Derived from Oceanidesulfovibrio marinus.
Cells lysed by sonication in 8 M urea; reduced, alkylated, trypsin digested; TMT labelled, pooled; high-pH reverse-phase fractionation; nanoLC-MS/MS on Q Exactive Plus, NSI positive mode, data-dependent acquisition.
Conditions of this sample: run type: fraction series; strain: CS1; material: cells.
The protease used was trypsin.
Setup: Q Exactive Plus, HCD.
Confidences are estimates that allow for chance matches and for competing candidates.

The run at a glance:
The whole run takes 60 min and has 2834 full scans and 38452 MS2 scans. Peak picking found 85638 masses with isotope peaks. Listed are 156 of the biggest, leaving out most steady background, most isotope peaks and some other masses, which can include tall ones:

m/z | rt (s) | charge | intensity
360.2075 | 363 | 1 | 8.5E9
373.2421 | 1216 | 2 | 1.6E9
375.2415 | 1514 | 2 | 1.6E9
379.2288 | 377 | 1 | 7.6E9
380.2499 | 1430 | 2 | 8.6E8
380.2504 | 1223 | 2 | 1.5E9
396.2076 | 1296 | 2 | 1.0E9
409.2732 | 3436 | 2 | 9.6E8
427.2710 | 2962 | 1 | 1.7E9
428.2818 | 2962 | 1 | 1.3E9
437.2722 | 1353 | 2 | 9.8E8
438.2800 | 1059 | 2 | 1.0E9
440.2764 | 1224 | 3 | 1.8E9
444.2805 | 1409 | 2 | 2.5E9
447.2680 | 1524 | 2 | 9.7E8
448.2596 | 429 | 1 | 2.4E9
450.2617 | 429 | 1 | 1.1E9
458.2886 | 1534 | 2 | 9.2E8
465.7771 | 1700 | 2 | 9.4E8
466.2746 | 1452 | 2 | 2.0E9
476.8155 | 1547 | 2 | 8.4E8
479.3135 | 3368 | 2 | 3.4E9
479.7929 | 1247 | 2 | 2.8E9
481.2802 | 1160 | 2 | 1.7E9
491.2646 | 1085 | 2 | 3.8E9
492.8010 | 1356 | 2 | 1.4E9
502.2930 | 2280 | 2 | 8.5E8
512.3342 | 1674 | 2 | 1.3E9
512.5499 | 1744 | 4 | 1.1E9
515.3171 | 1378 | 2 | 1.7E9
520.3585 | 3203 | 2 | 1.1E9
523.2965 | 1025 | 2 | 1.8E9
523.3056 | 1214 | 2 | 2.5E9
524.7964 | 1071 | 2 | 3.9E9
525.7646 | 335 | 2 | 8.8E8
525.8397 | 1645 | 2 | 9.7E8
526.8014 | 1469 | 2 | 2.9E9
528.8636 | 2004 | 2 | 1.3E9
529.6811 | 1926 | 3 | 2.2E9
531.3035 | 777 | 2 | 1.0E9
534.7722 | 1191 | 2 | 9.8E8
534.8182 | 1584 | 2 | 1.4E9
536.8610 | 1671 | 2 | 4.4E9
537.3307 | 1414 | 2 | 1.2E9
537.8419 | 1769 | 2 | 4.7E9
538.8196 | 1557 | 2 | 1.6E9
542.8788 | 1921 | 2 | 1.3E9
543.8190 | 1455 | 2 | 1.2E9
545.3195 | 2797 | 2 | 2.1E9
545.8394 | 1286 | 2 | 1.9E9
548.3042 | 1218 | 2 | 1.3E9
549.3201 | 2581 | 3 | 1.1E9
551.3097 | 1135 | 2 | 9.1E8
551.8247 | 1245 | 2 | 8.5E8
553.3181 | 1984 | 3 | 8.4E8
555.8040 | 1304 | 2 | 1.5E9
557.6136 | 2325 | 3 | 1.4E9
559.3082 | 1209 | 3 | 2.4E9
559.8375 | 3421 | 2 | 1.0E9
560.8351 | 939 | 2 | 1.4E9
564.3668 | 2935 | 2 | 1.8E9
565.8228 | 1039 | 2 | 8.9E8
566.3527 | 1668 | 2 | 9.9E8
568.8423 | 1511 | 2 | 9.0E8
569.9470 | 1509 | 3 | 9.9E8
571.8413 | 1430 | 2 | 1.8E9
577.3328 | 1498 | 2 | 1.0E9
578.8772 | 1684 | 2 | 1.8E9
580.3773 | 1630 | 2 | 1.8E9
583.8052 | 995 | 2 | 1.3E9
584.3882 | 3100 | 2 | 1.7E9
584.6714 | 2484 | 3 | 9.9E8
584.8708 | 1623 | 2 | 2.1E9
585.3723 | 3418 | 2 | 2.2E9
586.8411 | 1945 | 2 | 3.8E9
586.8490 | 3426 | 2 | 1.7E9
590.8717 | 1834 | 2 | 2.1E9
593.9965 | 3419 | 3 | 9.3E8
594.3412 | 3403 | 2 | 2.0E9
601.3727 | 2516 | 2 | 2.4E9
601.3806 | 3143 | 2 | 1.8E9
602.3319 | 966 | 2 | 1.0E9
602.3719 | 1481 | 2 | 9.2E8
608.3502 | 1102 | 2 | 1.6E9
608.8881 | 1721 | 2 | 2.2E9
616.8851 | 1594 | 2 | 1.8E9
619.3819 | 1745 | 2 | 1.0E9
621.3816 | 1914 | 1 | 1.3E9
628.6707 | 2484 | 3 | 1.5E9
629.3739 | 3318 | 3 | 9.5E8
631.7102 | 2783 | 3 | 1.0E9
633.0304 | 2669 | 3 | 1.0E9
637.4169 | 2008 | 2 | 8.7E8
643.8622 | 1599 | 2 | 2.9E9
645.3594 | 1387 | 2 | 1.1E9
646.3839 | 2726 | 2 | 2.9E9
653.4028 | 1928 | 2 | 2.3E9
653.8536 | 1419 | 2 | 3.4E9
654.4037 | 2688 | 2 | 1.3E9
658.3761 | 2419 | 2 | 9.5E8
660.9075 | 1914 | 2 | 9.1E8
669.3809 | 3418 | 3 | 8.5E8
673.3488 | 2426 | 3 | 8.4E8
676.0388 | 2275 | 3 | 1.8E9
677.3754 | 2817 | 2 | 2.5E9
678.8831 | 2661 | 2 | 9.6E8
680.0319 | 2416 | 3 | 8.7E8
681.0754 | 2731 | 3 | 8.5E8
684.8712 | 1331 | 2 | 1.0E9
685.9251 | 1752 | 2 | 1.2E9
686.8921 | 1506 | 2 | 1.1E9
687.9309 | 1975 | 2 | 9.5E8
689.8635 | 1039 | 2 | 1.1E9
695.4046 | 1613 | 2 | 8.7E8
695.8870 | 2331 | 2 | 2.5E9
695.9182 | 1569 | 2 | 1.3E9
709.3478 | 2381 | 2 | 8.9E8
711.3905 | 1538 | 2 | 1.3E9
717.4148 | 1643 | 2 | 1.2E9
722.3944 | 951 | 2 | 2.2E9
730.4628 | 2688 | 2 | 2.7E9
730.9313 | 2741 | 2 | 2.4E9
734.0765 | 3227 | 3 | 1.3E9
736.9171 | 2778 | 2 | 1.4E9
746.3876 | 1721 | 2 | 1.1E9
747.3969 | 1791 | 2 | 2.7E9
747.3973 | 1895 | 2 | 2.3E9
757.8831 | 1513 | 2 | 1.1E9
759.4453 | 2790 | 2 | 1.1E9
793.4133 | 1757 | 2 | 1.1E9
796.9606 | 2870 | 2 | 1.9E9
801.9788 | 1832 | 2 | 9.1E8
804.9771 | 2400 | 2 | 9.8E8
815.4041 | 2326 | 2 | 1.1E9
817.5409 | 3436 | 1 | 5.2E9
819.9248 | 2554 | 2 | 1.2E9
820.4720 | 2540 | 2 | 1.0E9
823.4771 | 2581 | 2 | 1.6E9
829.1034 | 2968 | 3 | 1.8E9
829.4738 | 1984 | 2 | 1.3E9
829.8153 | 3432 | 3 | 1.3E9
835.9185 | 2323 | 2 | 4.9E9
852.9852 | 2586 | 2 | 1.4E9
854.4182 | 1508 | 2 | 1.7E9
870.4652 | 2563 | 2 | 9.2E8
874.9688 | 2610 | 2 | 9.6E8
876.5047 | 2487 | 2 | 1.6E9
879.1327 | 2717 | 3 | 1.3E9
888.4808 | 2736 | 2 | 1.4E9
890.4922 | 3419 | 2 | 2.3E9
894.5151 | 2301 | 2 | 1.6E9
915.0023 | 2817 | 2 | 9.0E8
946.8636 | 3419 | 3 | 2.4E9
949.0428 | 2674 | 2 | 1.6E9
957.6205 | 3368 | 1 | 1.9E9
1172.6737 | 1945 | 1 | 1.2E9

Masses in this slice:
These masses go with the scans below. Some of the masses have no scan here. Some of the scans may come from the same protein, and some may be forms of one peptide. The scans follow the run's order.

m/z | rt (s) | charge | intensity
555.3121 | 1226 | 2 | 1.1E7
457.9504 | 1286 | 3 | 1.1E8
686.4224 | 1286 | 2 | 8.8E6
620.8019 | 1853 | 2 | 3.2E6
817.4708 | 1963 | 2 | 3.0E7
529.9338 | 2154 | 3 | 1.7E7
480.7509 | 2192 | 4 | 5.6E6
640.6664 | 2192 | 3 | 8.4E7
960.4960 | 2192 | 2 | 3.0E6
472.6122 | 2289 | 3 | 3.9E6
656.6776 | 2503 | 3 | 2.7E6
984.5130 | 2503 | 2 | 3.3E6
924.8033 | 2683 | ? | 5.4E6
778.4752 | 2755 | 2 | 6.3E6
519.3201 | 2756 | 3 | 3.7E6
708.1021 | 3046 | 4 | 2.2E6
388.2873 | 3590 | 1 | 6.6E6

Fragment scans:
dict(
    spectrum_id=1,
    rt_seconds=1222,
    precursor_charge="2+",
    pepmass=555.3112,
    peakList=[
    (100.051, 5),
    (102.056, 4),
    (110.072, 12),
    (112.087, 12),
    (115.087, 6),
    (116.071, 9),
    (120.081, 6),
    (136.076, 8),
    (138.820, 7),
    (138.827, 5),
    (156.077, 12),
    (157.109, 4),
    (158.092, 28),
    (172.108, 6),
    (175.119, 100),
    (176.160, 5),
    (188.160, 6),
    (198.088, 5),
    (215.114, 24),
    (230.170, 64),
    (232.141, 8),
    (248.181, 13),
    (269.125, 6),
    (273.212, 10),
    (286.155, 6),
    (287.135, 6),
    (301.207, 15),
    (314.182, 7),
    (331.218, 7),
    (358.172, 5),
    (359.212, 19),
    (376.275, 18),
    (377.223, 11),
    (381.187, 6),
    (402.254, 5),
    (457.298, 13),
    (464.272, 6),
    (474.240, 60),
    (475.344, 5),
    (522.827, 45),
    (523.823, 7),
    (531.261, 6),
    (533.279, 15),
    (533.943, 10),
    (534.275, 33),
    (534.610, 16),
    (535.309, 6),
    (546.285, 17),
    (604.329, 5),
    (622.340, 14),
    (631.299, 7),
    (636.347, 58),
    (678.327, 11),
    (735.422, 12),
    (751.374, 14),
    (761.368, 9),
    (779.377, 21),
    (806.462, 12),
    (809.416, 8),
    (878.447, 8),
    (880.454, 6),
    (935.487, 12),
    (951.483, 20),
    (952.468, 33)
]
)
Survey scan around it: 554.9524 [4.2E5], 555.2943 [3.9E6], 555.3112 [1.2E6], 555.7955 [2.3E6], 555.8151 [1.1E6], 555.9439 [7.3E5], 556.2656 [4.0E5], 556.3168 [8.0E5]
Peak assignments: {"175.119": "y1 +R", "809.416": "y7", "301.207": "b1 +(+229.16)-A", "464.272": "b2 +Y", "535.309": "b3 +A", "622.340": "b4 +S", "735.422": "b5 +L", "806.462": "b6 +A", "157.109": "y1-H2O", "158.092": "y1-NH3", "286.155": "y2-H2O", "287.135": "y2-NH3", "358.172": "y3-NH3", "604.329": "b4-H2O", "273.212": "a1", "102.056": "Imm-E", "112.087": "Imm-R-NH3", "136.076": "Imm-Y", "230.170": "tag ion"}
Sequences that fit:
#1 (+229.16)-AYASLAER | 0.99
Protein: Thioredoxin domain-containing protein (E8L03_17265, A0ABX6NIV0)

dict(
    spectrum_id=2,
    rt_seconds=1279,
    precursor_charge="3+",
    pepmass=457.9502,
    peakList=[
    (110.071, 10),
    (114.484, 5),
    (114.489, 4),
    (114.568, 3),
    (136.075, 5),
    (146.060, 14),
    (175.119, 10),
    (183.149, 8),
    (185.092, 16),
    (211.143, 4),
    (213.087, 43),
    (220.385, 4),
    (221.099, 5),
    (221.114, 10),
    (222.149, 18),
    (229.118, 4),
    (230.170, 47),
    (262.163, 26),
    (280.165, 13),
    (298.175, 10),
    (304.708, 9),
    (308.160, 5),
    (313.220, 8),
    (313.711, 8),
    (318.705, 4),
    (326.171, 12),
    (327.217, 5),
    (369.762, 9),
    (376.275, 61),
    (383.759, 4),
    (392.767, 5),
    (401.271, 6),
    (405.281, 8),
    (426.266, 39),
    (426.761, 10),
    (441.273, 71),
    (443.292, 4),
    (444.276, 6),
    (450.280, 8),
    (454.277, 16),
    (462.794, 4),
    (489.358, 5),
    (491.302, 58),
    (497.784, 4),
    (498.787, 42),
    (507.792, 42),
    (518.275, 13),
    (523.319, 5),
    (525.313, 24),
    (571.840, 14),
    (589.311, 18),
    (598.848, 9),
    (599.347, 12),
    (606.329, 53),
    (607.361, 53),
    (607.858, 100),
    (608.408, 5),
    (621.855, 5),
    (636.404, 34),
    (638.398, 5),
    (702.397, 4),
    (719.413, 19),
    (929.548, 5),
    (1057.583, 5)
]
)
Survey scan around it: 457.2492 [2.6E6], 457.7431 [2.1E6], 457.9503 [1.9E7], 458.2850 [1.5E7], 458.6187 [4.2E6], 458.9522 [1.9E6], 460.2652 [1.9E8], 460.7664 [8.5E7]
Peak assignments: {"376.275": "y1 +K(+229.16)", "491.302": "y2 +D", "606.329": "y3 +D", "719.413": "y4 +L", "929.548": "y6 +PL", "443.292": "b2 +(+229.16)-GR", "222.149": "b2(2+)", "327.217": "b4(2+) +PL", "383.759": "b5(2+) +L", "441.273": "b6(2+) +D", "498.787": "b7(2+) +D", "426.266": "b2-NH3", "523.319": "b3-NH3", "262.163": "b3-NH3(2+)", "636.404": "b4-NH3", "318.705": "b4-NH3(2+)", "183.149": "int. PL-CO", "211.143": "int. PL", "229.118": "int. LD", "230.170": "tag ion"}
Sequences that fit:
#1 (+229.16)-GRPLLDDK(+229.16) | 0.99
Protein: Thioredoxin domain-containing protein (E8L03_17265, A0ABX6NIV0)

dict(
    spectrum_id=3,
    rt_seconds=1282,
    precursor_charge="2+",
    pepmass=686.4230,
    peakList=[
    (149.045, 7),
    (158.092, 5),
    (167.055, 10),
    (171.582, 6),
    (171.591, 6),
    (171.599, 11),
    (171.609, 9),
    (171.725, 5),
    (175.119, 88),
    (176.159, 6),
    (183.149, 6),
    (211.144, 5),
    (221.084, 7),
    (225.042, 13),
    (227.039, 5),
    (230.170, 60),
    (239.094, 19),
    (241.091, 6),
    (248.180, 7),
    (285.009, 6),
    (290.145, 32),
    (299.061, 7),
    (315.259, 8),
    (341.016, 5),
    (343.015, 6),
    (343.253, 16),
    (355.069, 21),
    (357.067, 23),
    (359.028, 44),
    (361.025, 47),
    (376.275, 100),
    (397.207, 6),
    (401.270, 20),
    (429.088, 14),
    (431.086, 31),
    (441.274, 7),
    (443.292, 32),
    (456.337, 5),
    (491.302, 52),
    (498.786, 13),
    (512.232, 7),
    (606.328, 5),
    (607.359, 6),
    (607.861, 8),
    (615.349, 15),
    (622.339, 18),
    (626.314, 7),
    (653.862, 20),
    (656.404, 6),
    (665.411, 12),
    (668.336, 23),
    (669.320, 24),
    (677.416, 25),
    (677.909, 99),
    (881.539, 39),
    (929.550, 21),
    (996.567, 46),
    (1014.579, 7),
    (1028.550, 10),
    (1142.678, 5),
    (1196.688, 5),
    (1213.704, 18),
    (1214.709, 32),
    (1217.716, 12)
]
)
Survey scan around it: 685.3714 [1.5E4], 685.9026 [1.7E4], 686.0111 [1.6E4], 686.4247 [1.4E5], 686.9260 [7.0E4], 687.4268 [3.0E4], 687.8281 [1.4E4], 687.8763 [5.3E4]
The same neutral mass as scan 2, in a different charge state and at about the same time. Shared peaks include that scan's b2, b6(2+), b7(2+), y1, y2, y3 and y6.
Peak assignments: {"376.275": "y1 +K(+229.16)", "491.302": "y2 +D", "606.328": "y3 +D", "929.550": "y6 +PLL", "443.292": "b2 +(+229.16)-GR", "881.539": "b6", "441.274": "b6(2+)", "996.567": "b7 +D", "498.786": "b7(2+)", "677.416": "parent-H2O(2+)", "677.909": "parent-NH3(2+)", "230.170": "tag ion"}
Sequences that fit:
#1 (+229.16)-GRPLLDDK(+229.16) | 0.90
Protein: Thioredoxin domain-containing protein (E8L03_17265, A0ABX6NIV0)

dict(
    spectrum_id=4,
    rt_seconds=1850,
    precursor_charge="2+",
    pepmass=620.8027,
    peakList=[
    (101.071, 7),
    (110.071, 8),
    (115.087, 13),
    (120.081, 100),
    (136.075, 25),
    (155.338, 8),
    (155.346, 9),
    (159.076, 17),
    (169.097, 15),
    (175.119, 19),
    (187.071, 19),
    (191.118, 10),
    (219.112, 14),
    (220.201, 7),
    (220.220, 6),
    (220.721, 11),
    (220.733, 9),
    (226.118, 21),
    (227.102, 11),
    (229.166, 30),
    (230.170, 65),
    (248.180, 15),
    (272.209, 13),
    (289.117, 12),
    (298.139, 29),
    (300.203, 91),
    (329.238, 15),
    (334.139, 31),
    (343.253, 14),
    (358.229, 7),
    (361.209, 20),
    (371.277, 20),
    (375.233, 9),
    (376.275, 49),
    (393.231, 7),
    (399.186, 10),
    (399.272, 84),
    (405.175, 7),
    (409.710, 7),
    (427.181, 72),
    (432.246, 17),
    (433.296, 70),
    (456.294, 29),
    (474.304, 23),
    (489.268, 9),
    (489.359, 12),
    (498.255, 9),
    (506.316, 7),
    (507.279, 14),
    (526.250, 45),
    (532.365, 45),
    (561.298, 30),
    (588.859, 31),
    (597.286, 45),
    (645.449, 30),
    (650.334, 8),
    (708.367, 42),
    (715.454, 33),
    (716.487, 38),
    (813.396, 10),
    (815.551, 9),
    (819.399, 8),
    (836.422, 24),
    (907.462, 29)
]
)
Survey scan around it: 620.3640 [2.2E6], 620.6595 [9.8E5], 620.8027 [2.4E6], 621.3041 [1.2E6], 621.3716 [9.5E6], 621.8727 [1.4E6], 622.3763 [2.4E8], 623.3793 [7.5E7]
Peak assignments: {"175.119": "y1 +R", "375.233": "y3 +VT", "561.298": "y5 +GE", "708.367": "y6 +F", "836.422": "y7 +Q", "907.462": "y8 +A", "187.071": "b2 +DA", "334.139": "b3 +F", "405.175": "b4 +A", "819.399": "y7-NH3", "409.710": "y7-H2O(2+)", "159.076": "a2", "101.071": "Imm-Q", "120.081": "Imm-F"}
Sequences that fit:
#1 DAFAQFGEVTR | 0.99
Protein: RNA-binding protein (DQK91_14255, A0A6P1ZE90)

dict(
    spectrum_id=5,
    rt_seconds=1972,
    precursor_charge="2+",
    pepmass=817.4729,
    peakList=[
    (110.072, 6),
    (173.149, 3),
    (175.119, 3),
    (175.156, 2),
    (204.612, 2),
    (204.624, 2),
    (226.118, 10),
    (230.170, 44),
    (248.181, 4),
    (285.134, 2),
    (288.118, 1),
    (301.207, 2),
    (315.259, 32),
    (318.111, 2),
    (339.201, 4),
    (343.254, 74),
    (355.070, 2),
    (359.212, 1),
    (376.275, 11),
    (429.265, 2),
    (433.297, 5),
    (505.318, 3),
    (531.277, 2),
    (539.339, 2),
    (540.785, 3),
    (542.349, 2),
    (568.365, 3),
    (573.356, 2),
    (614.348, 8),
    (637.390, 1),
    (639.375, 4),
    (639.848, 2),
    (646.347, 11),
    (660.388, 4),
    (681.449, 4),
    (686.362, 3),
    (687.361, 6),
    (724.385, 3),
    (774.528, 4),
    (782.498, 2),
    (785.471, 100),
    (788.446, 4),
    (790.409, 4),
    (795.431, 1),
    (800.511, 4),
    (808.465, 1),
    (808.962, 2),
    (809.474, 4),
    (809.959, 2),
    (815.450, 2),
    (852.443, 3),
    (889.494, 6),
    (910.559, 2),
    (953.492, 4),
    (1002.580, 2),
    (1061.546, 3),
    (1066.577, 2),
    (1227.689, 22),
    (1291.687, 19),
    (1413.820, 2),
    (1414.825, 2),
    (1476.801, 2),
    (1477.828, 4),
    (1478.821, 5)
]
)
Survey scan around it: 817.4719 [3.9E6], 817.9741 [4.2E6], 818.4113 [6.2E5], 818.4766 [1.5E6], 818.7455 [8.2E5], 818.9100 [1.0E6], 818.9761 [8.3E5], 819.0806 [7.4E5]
Peak assignments: {"376.275": "y1 +K(+229.16)", "433.297": "y2 +G", "724.385": "y5 +SGM(+15.99)", "852.443": "y7 +GA", "953.492": "y8 +T", "1066.577": "y9 +I", "1291.687": "y11 +PQ", "646.347": "y11(2+)", "343.254": "b1 +(+229.16)-I", "568.365": "b3 +PQ", "681.449": "b4 +I", "782.498": "b5 +T", "910.559": "b7 +GA", "573.356": "y4-CH4SO", "660.388": "y5-CH4SO", "788.446": "y7-CH4SO", "889.494": "y8-CH4SO", "1002.580": "y9-CH4SO", "1227.689": "y11-CH4SO", "614.348": "y11-CH4SO(2+)", "315.259": "a1", "785.471": "parent-CH4SO(2+)", "808.465": "parent-H2O(2+)", "808.962": "parent-NH3(2+)", "339.201": "int. PQI", "230.170": "tag ion"}
Sequences that fit:
#1 (+229.16)-IPQITGASGM(+15.99)GK(+229.16) | 0.99
Protein: Rho termination factor, N-terminal domain (DQK91_04380, A0A6P1ZP84)

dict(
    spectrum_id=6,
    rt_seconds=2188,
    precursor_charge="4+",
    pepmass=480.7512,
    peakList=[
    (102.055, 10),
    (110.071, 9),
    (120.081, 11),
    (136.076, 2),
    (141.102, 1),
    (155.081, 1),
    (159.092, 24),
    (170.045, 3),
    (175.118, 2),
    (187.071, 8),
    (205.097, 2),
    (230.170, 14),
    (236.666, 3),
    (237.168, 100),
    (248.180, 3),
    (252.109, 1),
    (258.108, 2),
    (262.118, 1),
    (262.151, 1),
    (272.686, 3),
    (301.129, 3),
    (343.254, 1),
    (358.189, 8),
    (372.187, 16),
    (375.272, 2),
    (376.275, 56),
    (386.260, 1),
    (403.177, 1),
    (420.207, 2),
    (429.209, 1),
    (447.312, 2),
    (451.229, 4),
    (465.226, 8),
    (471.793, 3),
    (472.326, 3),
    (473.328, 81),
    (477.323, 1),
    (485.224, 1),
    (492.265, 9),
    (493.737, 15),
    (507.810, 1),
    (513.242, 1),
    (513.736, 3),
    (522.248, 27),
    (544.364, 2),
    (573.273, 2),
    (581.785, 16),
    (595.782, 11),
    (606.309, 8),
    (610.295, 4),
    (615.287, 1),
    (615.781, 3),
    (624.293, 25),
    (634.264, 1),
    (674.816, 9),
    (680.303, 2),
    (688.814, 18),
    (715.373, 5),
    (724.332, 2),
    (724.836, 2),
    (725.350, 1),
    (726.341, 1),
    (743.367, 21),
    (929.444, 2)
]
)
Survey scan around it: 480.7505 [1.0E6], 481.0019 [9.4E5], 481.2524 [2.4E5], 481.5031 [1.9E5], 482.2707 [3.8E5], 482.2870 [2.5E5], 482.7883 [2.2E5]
Peak assignments: {"376.275": "y1 +K(+229.16)", "473.328": "y2 +P", "237.168": "y2(2+)", "544.364": "y3 +A", "272.686": "y3(2+)", "492.265": "b2 +(+229.16)-FD", "606.309": "b3 +N", "743.367": "b4 +H", "372.187": "b4(2+)", "929.444": "b5 +W", "465.226": "b5(2+)", "493.737": "b6(2+) +G", "522.248": "b7(2+) +G", "595.782": "b8(2+) +F", "624.293": "b9(2+) +G", "688.814": "b10(2+) +E", "724.332": "b11(2+) +A", "725.350": "b4-H2O", "726.341": "b4-NH3", "485.224": "b6-NH3(2+)", "513.242": "b7-H2O(2+)", "513.736": "b7-NH3(2+)", "615.287": "b9-H2O(2+)", "615.781": "b9-NH3(2+)", "680.303": "b10-NH3(2+)", "715.373": "a4", "187.071": "int. GE", "205.097": "int. GF", "252.109": "int. NH", "258.108": "int. GEA", "262.118": "int. GGF", "301.129": "int. WGG", "102.055": "Imm-E", "110.071": "Imm-H", "120.081": "Imm-F", "159.092": "Imm-W", "230.170": "tag ion", "724.836": "b11(2+)+i"}
Sequences that fit:
#1 (+229.16)-FDNHWGGFGEAPK(+229.16) | 0.99
Protein: Thioredoxin domain-containing protein (E8L03_17265, A0ABX6NIV0)

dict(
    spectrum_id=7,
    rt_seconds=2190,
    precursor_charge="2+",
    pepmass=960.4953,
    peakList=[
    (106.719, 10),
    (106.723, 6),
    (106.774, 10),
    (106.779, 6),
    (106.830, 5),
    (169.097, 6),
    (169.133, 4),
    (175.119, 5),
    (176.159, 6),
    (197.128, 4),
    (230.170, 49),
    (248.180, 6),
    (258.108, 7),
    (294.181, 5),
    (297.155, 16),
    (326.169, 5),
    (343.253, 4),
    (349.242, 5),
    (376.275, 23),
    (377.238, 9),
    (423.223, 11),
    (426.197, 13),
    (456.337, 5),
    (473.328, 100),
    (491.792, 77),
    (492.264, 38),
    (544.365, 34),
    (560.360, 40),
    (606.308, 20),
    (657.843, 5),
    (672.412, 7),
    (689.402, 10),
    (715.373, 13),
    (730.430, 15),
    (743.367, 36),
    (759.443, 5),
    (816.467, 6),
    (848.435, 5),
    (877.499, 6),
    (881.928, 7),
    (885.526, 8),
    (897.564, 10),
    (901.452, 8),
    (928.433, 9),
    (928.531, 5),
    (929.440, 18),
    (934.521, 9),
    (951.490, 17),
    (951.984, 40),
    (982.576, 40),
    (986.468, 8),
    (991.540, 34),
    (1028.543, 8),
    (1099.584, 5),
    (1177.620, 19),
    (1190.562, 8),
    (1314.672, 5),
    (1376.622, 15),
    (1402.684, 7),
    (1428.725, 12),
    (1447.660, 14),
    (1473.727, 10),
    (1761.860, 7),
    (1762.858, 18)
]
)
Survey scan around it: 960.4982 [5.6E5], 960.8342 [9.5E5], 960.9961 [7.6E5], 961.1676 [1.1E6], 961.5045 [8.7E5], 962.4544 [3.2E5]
The same neutral mass as scan 6, at another charge and at about the same time. Recurring here: scan 6's b2, b3, b4, b5, y1, y2 and y3.
Peak assignments: {"376.275": "y1 +K(+229.16)", "473.328": "y2 +P", "544.365": "y3 +A", "730.430": "y5 +GE", "877.499": "y6 +F", "934.521": "y7 +G", "991.540": "y8 +G", "1177.620": "y9 +W", "1314.672": "y10 +H", "657.843": "y10(2+)", "1428.725": "y11 +N", "377.238": "b1 +(+229.16)-F", "492.264": "b2 +D", "606.308": "b3 +N", "743.367": "b4 +H", "929.440": "b5 +W", "986.468": "b6 +G", "1190.562": "b8 +GF", "1376.622": "b10 +GE", "1447.660": "b11 +A", "349.242": "a1", "715.373": "a4", "901.452": "a5", "951.490": "parent-H2O(2+)", "951.984": "parent-NH3(2+)", "169.097": "int. AP", "258.108": "int. GEA", "230.170": "tag ion"}
Sequences that fit:
#1 (+229.16)-FDNHWGGFGEAPK(+229.16) | 0.99
Protein: Thioredoxin domain-containing protein (E8L03_17265, A0ABX6NIV0)
Likely co-fragmented peptide: (+229.16)-ILSESGPDASTDAPAQEPPVEPSK(+229.16), 3+, precursor 960.84. Ions: b2 456.337, y3 560.360, b4 672.412, y4 689.402, b5 759.443, b6 816.467, y6 885.526, y7 982.576, b8 1028.543, b9 1099.584, b12 1402.684, b13 1473.727

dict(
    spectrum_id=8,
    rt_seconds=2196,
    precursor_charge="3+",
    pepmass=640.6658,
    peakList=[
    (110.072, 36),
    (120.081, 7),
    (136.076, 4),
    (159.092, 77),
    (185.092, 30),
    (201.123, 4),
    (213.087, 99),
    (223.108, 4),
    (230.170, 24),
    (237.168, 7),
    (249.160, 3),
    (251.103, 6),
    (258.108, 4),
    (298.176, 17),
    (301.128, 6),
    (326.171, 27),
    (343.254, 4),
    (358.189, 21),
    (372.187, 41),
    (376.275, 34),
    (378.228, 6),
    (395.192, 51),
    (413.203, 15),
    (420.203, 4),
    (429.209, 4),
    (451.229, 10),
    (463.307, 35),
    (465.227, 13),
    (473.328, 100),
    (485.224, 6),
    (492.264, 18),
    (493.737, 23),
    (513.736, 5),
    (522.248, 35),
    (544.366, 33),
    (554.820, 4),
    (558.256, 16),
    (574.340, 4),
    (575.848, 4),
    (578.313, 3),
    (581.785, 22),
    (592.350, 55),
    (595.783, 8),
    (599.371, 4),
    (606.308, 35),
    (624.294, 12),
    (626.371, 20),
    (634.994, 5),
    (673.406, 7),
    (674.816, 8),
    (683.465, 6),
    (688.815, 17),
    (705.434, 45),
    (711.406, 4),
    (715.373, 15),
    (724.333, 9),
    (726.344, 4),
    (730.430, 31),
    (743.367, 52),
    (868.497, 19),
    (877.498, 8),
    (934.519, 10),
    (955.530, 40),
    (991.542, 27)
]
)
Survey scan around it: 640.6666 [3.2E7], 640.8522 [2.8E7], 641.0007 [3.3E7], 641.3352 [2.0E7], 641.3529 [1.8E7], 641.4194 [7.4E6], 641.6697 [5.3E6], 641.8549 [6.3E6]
Same neutral mass as scan 6, in a different charge state and at about the same time. Recurring here: that scan's b8(2+), b9(2+), b10(2+), b11(2+), y1, y2, y2(2+) and y3.
Peak assignments: {"376.275": "y1 +K(+229.16)", "473.328": "y2 +P", "237.168": "y2(2+)", "544.366": "y3 +A", "673.406": "y4 +E", "730.430": "y5 +G", "877.498": "y6 +F", "934.519": "y7 +G", "991.542": "y8 +G", "492.264": "b2 +(+229.16)-FD", "606.308": "b3 +N", "743.367": "b4 +H", "372.187": "b4(2+)", "465.227": "b5(2+) +W", "493.737": "b6(2+) +G", "522.248": "b7(2+) +G", "595.783": "b8(2+) +F", "624.294": "b9(2+) +G", "688.815": "b10(2+) +E", "724.333": "b11(2+) +A", "726.344": "b4-NH3", "485.224": "b6-NH3(2+)", "513.736": "b7-NH3(2+)", "578.313": "a3", "715.373": "a4", "634.994": "parent-NH3(3+)", "258.108": "int. GEA", "301.128": "int. WGG", "110.072": "Imm-H", "120.081": "Imm-F", "159.092": "Imm-W", "230.170": "tag ion"}
Sequences that fit:
#1 (+229.16)-FDNHWGGFGEAPK(+229.16) | 0.99
Protein: Thioredoxin domain-containing protein (E8L03_17265, A0ABX6NIV0)

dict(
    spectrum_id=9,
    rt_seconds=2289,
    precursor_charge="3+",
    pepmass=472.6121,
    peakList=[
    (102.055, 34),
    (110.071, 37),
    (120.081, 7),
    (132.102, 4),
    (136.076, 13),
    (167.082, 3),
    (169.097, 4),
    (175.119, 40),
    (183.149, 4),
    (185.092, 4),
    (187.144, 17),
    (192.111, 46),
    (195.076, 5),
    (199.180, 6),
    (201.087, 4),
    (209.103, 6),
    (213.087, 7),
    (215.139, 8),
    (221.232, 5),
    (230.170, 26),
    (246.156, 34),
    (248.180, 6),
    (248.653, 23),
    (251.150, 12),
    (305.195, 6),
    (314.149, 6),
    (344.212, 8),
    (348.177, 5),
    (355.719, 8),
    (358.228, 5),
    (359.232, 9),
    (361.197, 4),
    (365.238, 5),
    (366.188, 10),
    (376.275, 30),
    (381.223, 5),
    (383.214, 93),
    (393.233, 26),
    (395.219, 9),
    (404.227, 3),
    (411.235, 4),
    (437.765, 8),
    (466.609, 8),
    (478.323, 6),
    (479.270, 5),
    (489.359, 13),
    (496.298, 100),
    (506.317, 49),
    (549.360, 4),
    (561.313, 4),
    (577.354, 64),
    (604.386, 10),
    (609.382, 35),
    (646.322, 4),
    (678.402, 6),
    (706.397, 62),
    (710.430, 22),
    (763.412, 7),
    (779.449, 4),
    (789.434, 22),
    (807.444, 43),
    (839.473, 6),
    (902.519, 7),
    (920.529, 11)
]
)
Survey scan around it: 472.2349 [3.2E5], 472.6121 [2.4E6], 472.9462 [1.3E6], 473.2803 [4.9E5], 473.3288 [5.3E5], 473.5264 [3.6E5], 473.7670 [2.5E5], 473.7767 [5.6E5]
Peak assignments: {"175.119": "y1 +R", "246.156": "y2 +A", "383.214": "y3 +H", "192.111": "y3(2+)", "496.298": "y4 +L", "248.653": "y4(2+)", "609.382": "y5 +L", "305.195": "y5(2+)", "710.430": "y6 +T", "355.719": "y6(2+)", "839.473": "y7 +E", "393.233": "b1 +(+229.16)-Y", "506.317": "b2 +L", "577.354": "b3 +A", "706.397": "b4 +E", "807.444": "b5 +T", "920.529": "b6 +L", "366.188": "y3-NH3", "479.270": "y4-NH3", "411.235": "y7-H2O(2+)", "789.434": "b5-H2O", "902.519": "b6-H2O", "365.238": "a1", "478.323": "a2", "549.360": "a3", "678.402": "a4", "779.449": "a5", "466.609": "parent-H2O(3+)", "187.144": "int. TL-CO", "201.087": "int. AE", "209.103": "int. HA", "215.139": "int. TL", "251.150": "int. LH", "102.055": "Imm-E", "110.071": "Imm-H", "136.076": "Imm-Y", "230.170": "tag ion"}
Sequences that fit:
#1 (+229.16)-YLAETLLHAR | 0.99
Protein: Thioredoxin domain-containing protein (E8L03_17265, A0ABX6NIV0)

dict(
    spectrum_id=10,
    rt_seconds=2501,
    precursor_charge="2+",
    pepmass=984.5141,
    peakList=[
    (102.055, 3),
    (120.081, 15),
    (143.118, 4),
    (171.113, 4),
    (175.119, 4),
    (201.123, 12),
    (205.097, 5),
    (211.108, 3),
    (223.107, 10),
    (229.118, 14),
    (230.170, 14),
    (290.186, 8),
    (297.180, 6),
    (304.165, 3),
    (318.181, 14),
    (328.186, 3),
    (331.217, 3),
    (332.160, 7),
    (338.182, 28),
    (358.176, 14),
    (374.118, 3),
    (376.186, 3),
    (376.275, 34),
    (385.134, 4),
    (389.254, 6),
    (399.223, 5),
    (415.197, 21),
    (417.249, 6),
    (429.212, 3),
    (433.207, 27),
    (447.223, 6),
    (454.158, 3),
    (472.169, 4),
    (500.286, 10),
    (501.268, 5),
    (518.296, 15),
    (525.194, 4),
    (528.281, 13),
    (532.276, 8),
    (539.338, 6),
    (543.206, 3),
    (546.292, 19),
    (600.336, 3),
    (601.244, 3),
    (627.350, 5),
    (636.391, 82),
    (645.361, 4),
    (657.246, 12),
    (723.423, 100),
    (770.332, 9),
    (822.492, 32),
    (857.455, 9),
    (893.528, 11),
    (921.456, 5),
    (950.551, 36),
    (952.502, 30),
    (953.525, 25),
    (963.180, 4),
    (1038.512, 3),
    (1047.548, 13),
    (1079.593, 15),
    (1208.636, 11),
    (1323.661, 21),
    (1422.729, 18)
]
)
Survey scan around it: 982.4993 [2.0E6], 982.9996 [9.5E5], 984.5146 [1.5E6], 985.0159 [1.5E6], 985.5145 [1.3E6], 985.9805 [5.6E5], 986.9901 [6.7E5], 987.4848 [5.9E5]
Peak assignments: {"376.275": "y1 +K(+229.16)", "539.338": "y2 +Y", "636.391": "y3 +P", "723.423": "y4 +S", "822.492": "y5 +V", "893.528": "y6 +A", "950.551": "y7 +G", "1079.593": "y8 +E", "1208.636": "y9 +E", "1323.661": "y10 +D", "1422.729": "y11 +V", "229.118": "b2 +EV", "376.186": "b3 +F", "433.207": "b4 +G", "546.292": "b5 +I", "645.361": "b6 +V", "211.108": "b2-H2O", "358.176": "b3-H2O", "415.197": "b4-H2O", "528.281": "b5-H2O", "627.350": "b6-H2O", "102.055": "a1", "201.123": "a2", "518.296": "a5", "143.118": "int. GI-CO", "171.113": "int. GI", "205.097": "int. FG", "304.165": "int. VFG", "318.181": "int. FGI", "328.186": "int. IVD", "374.118": "int. DEE", "417.249": "int. VFGI", "447.223": "int. VSPY", "120.081": "Imm-F", "230.170": "tag ion"}
Sequences that fit:
#1 EVFGIVDEEGAVSPYK(+229.16) | 0.99
Protein: Rho termination factor, N-terminal domain (DQK91_04380, A0A6P1ZP84)

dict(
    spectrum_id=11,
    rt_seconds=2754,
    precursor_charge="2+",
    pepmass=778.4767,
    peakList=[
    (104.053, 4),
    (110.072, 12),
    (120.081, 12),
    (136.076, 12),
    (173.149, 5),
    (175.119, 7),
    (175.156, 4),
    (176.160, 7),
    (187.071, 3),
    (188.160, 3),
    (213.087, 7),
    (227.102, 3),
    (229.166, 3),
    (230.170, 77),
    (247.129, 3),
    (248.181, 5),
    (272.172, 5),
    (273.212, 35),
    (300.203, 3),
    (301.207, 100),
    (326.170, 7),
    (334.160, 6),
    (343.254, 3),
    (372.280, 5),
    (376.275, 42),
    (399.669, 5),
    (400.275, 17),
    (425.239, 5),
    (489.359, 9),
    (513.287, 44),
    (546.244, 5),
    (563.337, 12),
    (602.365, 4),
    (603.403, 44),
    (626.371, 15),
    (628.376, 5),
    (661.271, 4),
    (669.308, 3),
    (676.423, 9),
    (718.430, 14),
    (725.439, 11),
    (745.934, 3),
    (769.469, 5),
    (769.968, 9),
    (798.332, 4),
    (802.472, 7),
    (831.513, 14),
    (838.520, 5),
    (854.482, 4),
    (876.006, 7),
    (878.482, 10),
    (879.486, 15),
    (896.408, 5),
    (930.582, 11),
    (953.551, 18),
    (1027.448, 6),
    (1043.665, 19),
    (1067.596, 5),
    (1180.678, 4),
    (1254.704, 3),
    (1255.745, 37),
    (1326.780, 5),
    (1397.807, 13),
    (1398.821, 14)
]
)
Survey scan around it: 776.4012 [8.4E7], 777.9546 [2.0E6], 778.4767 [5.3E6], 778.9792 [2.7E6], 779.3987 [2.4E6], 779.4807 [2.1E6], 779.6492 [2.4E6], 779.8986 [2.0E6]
Peak assignments: {"376.275": "y1 +K(+229.16)", "489.359": "y2 +L", "603.403": "y3 +N", "718.430": "y4 +D", "831.513": "y5 +L", "930.582": "y6 +V", "1043.665": "y7 +I", "1255.745": "y9 +PD", "628.376": "y9(2+)", "301.207": "b1 +(+229.16)-A", "513.287": "b3 +PD", "626.371": "b4 +I", "725.439": "b5 +V", "838.520": "b6 +L", "953.551": "b7 +D", "1067.596": "b8 +N", "1180.678": "b9 +L", "273.212": "a1", "769.469": "parent-H2O(2+)", "769.968": "parent-NH3(2+)", "213.087": "int. PD", "326.170": "int. PDI", "425.239": "int. PDIV", "230.170": "tag ion"}
Sequences that fit:
#1 (+229.16)-APDIVLDNLK(+229.16) | 0.99
Protein: ATP-binding cassette domain-containing protein (E8L03_14340, A0ABX6NHB6)

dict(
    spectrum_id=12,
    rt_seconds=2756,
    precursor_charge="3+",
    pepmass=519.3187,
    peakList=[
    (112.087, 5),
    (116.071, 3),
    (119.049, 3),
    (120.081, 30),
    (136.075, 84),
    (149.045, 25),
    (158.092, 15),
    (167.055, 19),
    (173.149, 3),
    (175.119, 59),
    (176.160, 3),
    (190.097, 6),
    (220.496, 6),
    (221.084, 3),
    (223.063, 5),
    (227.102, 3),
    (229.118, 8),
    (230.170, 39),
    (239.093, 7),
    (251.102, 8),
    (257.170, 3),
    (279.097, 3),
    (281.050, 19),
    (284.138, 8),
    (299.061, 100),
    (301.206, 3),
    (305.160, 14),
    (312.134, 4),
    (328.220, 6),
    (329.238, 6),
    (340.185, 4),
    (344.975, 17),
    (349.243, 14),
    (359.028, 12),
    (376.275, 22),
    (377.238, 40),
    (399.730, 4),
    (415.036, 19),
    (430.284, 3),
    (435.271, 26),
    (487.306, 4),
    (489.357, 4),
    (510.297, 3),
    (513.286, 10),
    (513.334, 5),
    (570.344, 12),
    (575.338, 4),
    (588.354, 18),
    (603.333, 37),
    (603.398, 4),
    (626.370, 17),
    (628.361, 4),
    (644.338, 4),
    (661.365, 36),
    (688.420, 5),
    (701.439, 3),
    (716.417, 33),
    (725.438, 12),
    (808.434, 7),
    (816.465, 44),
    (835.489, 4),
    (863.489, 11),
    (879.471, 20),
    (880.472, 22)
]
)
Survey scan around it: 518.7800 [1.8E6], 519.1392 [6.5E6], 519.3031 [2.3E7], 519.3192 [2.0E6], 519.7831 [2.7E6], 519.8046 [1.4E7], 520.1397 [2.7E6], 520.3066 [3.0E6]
Same neutral mass as scan 11, in a different charge state and at about the same time. Shared peaks include that scan's b1, b3, b4, b5, y1, y2 and y3.
Peak assignments: {"376.275": "y1 +K(+229.16)", "489.357": "y2 +L", "603.398": "y3 +N", "301.206": "b1 +(+229.16)-A", "513.286": "b3 +PD", "626.370": "b4 +I", "725.438": "b5 +V", "513.334": "y7-H2O(2+)", "230.170": "tag ion"}
Sequences that fit:
#1 (+229.16)-APDIVLDNLK(+229.16) | 0.90
Protein: ATP-binding cassette domain-containing protein (E8L03_14340, A0ABX6NHB6)

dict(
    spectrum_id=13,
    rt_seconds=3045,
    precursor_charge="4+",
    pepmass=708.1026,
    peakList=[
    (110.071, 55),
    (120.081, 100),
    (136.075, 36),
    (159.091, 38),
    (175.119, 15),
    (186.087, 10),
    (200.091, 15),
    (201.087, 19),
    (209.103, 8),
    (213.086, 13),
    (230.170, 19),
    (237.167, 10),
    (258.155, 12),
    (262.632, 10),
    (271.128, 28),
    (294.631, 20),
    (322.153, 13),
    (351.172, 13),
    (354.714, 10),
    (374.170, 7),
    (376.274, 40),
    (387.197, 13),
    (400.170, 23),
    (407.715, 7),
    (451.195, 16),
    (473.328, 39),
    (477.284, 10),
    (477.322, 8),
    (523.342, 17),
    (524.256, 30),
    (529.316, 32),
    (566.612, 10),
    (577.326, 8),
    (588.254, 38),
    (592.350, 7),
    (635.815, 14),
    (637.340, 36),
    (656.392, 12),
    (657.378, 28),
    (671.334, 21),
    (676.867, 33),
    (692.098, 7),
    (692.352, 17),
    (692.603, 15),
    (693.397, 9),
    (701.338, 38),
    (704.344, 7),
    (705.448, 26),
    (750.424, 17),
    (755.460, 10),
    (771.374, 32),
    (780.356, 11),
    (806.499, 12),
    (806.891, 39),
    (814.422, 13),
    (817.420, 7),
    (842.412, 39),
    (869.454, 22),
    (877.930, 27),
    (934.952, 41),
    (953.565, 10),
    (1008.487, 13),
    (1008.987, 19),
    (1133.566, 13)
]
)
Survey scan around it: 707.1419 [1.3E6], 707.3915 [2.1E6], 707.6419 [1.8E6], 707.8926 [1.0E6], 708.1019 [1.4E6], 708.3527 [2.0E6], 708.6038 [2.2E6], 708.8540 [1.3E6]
Peak assignments: {"175.119": "y1 +R", "322.153": "y2 +M(+15.99)", "451.195": "y3 +E", "588.254": "y4 +H", "294.631": "y4(2+)", "701.338": "y5 +L", "351.172": "y5(2+)", "814.422": "y6 +I", "407.715": "y6(2+)", "529.316": "b3 +(+229.16)-ALD", "657.378": "b4 +Q", "869.454": "b6 +PD", "1133.566": "b8 +YT", "635.815": "b9(2+) +H", "671.334": "b10(2+) +A", "771.374": "b12(2+) +AE", "806.891": "b13(2+) +A", "842.412": "b14(2+) +A", "877.930": "b15(2+) +A", "934.952": "b16(2+) +N", "1008.487": "b17(2+) +F", "258.155": "y2-CH4SO", "387.197": "y3-CH4SO", "524.256": "y4-CH4SO", "262.632": "y4-CH4SO(2+)", "637.340": "y5-CH4SO", "750.424": "y6-CH4SO", "692.098": "parent-CH4SO(4+)", "186.087": "int. AN", "201.087": "int. AE", "209.103": "int. HA", "213.086": "int. PD", "110.071": "Imm-H", "120.081": "Imm-F", "136.075": "Imm-Y", "230.170": "tag ion", "692.352": "parent-CH4SO(4+)+i", "692.603": "parent-CH4SO(4+)+2i", "1008.987": "b17(2+)+i"}
Sequences that fit:
#1 (+229.16)-ALDQPDYTHAAEAAANFILHEM(+15.99)R | 0.99
Protein: Thioredoxin domain-containing protein (E8L03_17265, A0ABX6NIV0)

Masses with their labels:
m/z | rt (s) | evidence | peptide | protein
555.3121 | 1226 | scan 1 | (+229.16)-AYASLAER | Thioredoxin domain-containing protein (A0ABX6NIV0)
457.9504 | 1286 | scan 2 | (+229.16)-GRPLLDDK(+229.16) | Thioredoxin domain-containing protein (A0ABX6NIV0)
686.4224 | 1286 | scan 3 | (+229.16)-GRPLLDDK(+229.16) | Thioredoxin domain-containing protein (A0ABX6NIV0)
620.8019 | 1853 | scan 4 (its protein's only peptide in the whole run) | DAFAQFGEVTR | RNA-binding protein (A0A6P1ZE90) (rests on one peptide)
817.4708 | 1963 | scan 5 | (+229.16)-IPQITGASGM(+15.99)GK(+229.16) | Rho termination factor, N-terminal domain (A0A6P1ZP84)
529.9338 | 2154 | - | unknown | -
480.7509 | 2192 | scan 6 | (+229.16)-FDNHWGGFGEAPK(+229.16) | Thioredoxin domain-containing protein (A0ABX6NIV0)
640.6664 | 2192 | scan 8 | (+229.16)-FDNHWGGFGEAPK(+229.16) | Thioredoxin domain-containing protein (A0ABX6NIV0)
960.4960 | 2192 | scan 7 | (+229.16)-FDNHWGGFGEAPK(+229.16) | Thioredoxin domain-containing protein (A0ABX6NIV0)
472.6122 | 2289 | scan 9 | (+229.16)-YLAETLLHAR | Thioredoxin domain-containing protein (A0ABX6NIV0)
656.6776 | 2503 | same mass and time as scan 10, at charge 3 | EVFGIVDEEGAVSPYK(+229.16) | Rho termination factor, N-terminal domain (A0A6P1ZP84)
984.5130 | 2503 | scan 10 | EVFGIVDEEGAVSPYK(+229.16) | Rho termination factor, N-terminal domain (A0A6P1ZP84)
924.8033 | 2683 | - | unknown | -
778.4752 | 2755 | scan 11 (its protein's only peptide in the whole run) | (+229.16)-APDIVLDNLK(+229.16) | ATP-binding cassette domain-containing protein (A0ABX6NHB6) (rests on one peptide)
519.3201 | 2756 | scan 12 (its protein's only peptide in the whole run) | (+229.16)-APDIVLDNLK(+229.16) | ATP-binding cassette domain-containing protein (A0ABX6NHB6) (rests on one peptide)
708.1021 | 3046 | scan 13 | (+229.16)-ALDQPDYTHAAEAAANFILHEM(+15.99)R | Thioredoxin domain-containing protein (A0ABX6NIV0)
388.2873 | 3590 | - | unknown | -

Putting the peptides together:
- Scans 1, 2, 3, 6, 7, 8, 9 and 13: 5 peptides of Thioredoxin domain-containing protein (E8L03_17265, A0ABX6NIV0). These scans cover residues 189-209, 397-406, 417-424 and 443-465 of its 696 residues.
- Scans 5 and 10: 2 peptides of Rho termination factor, N-terminal domain (DQK91_04380, A0A6P1ZP84). These scans cover residues 14-25 and 34-49 of its 96 residues.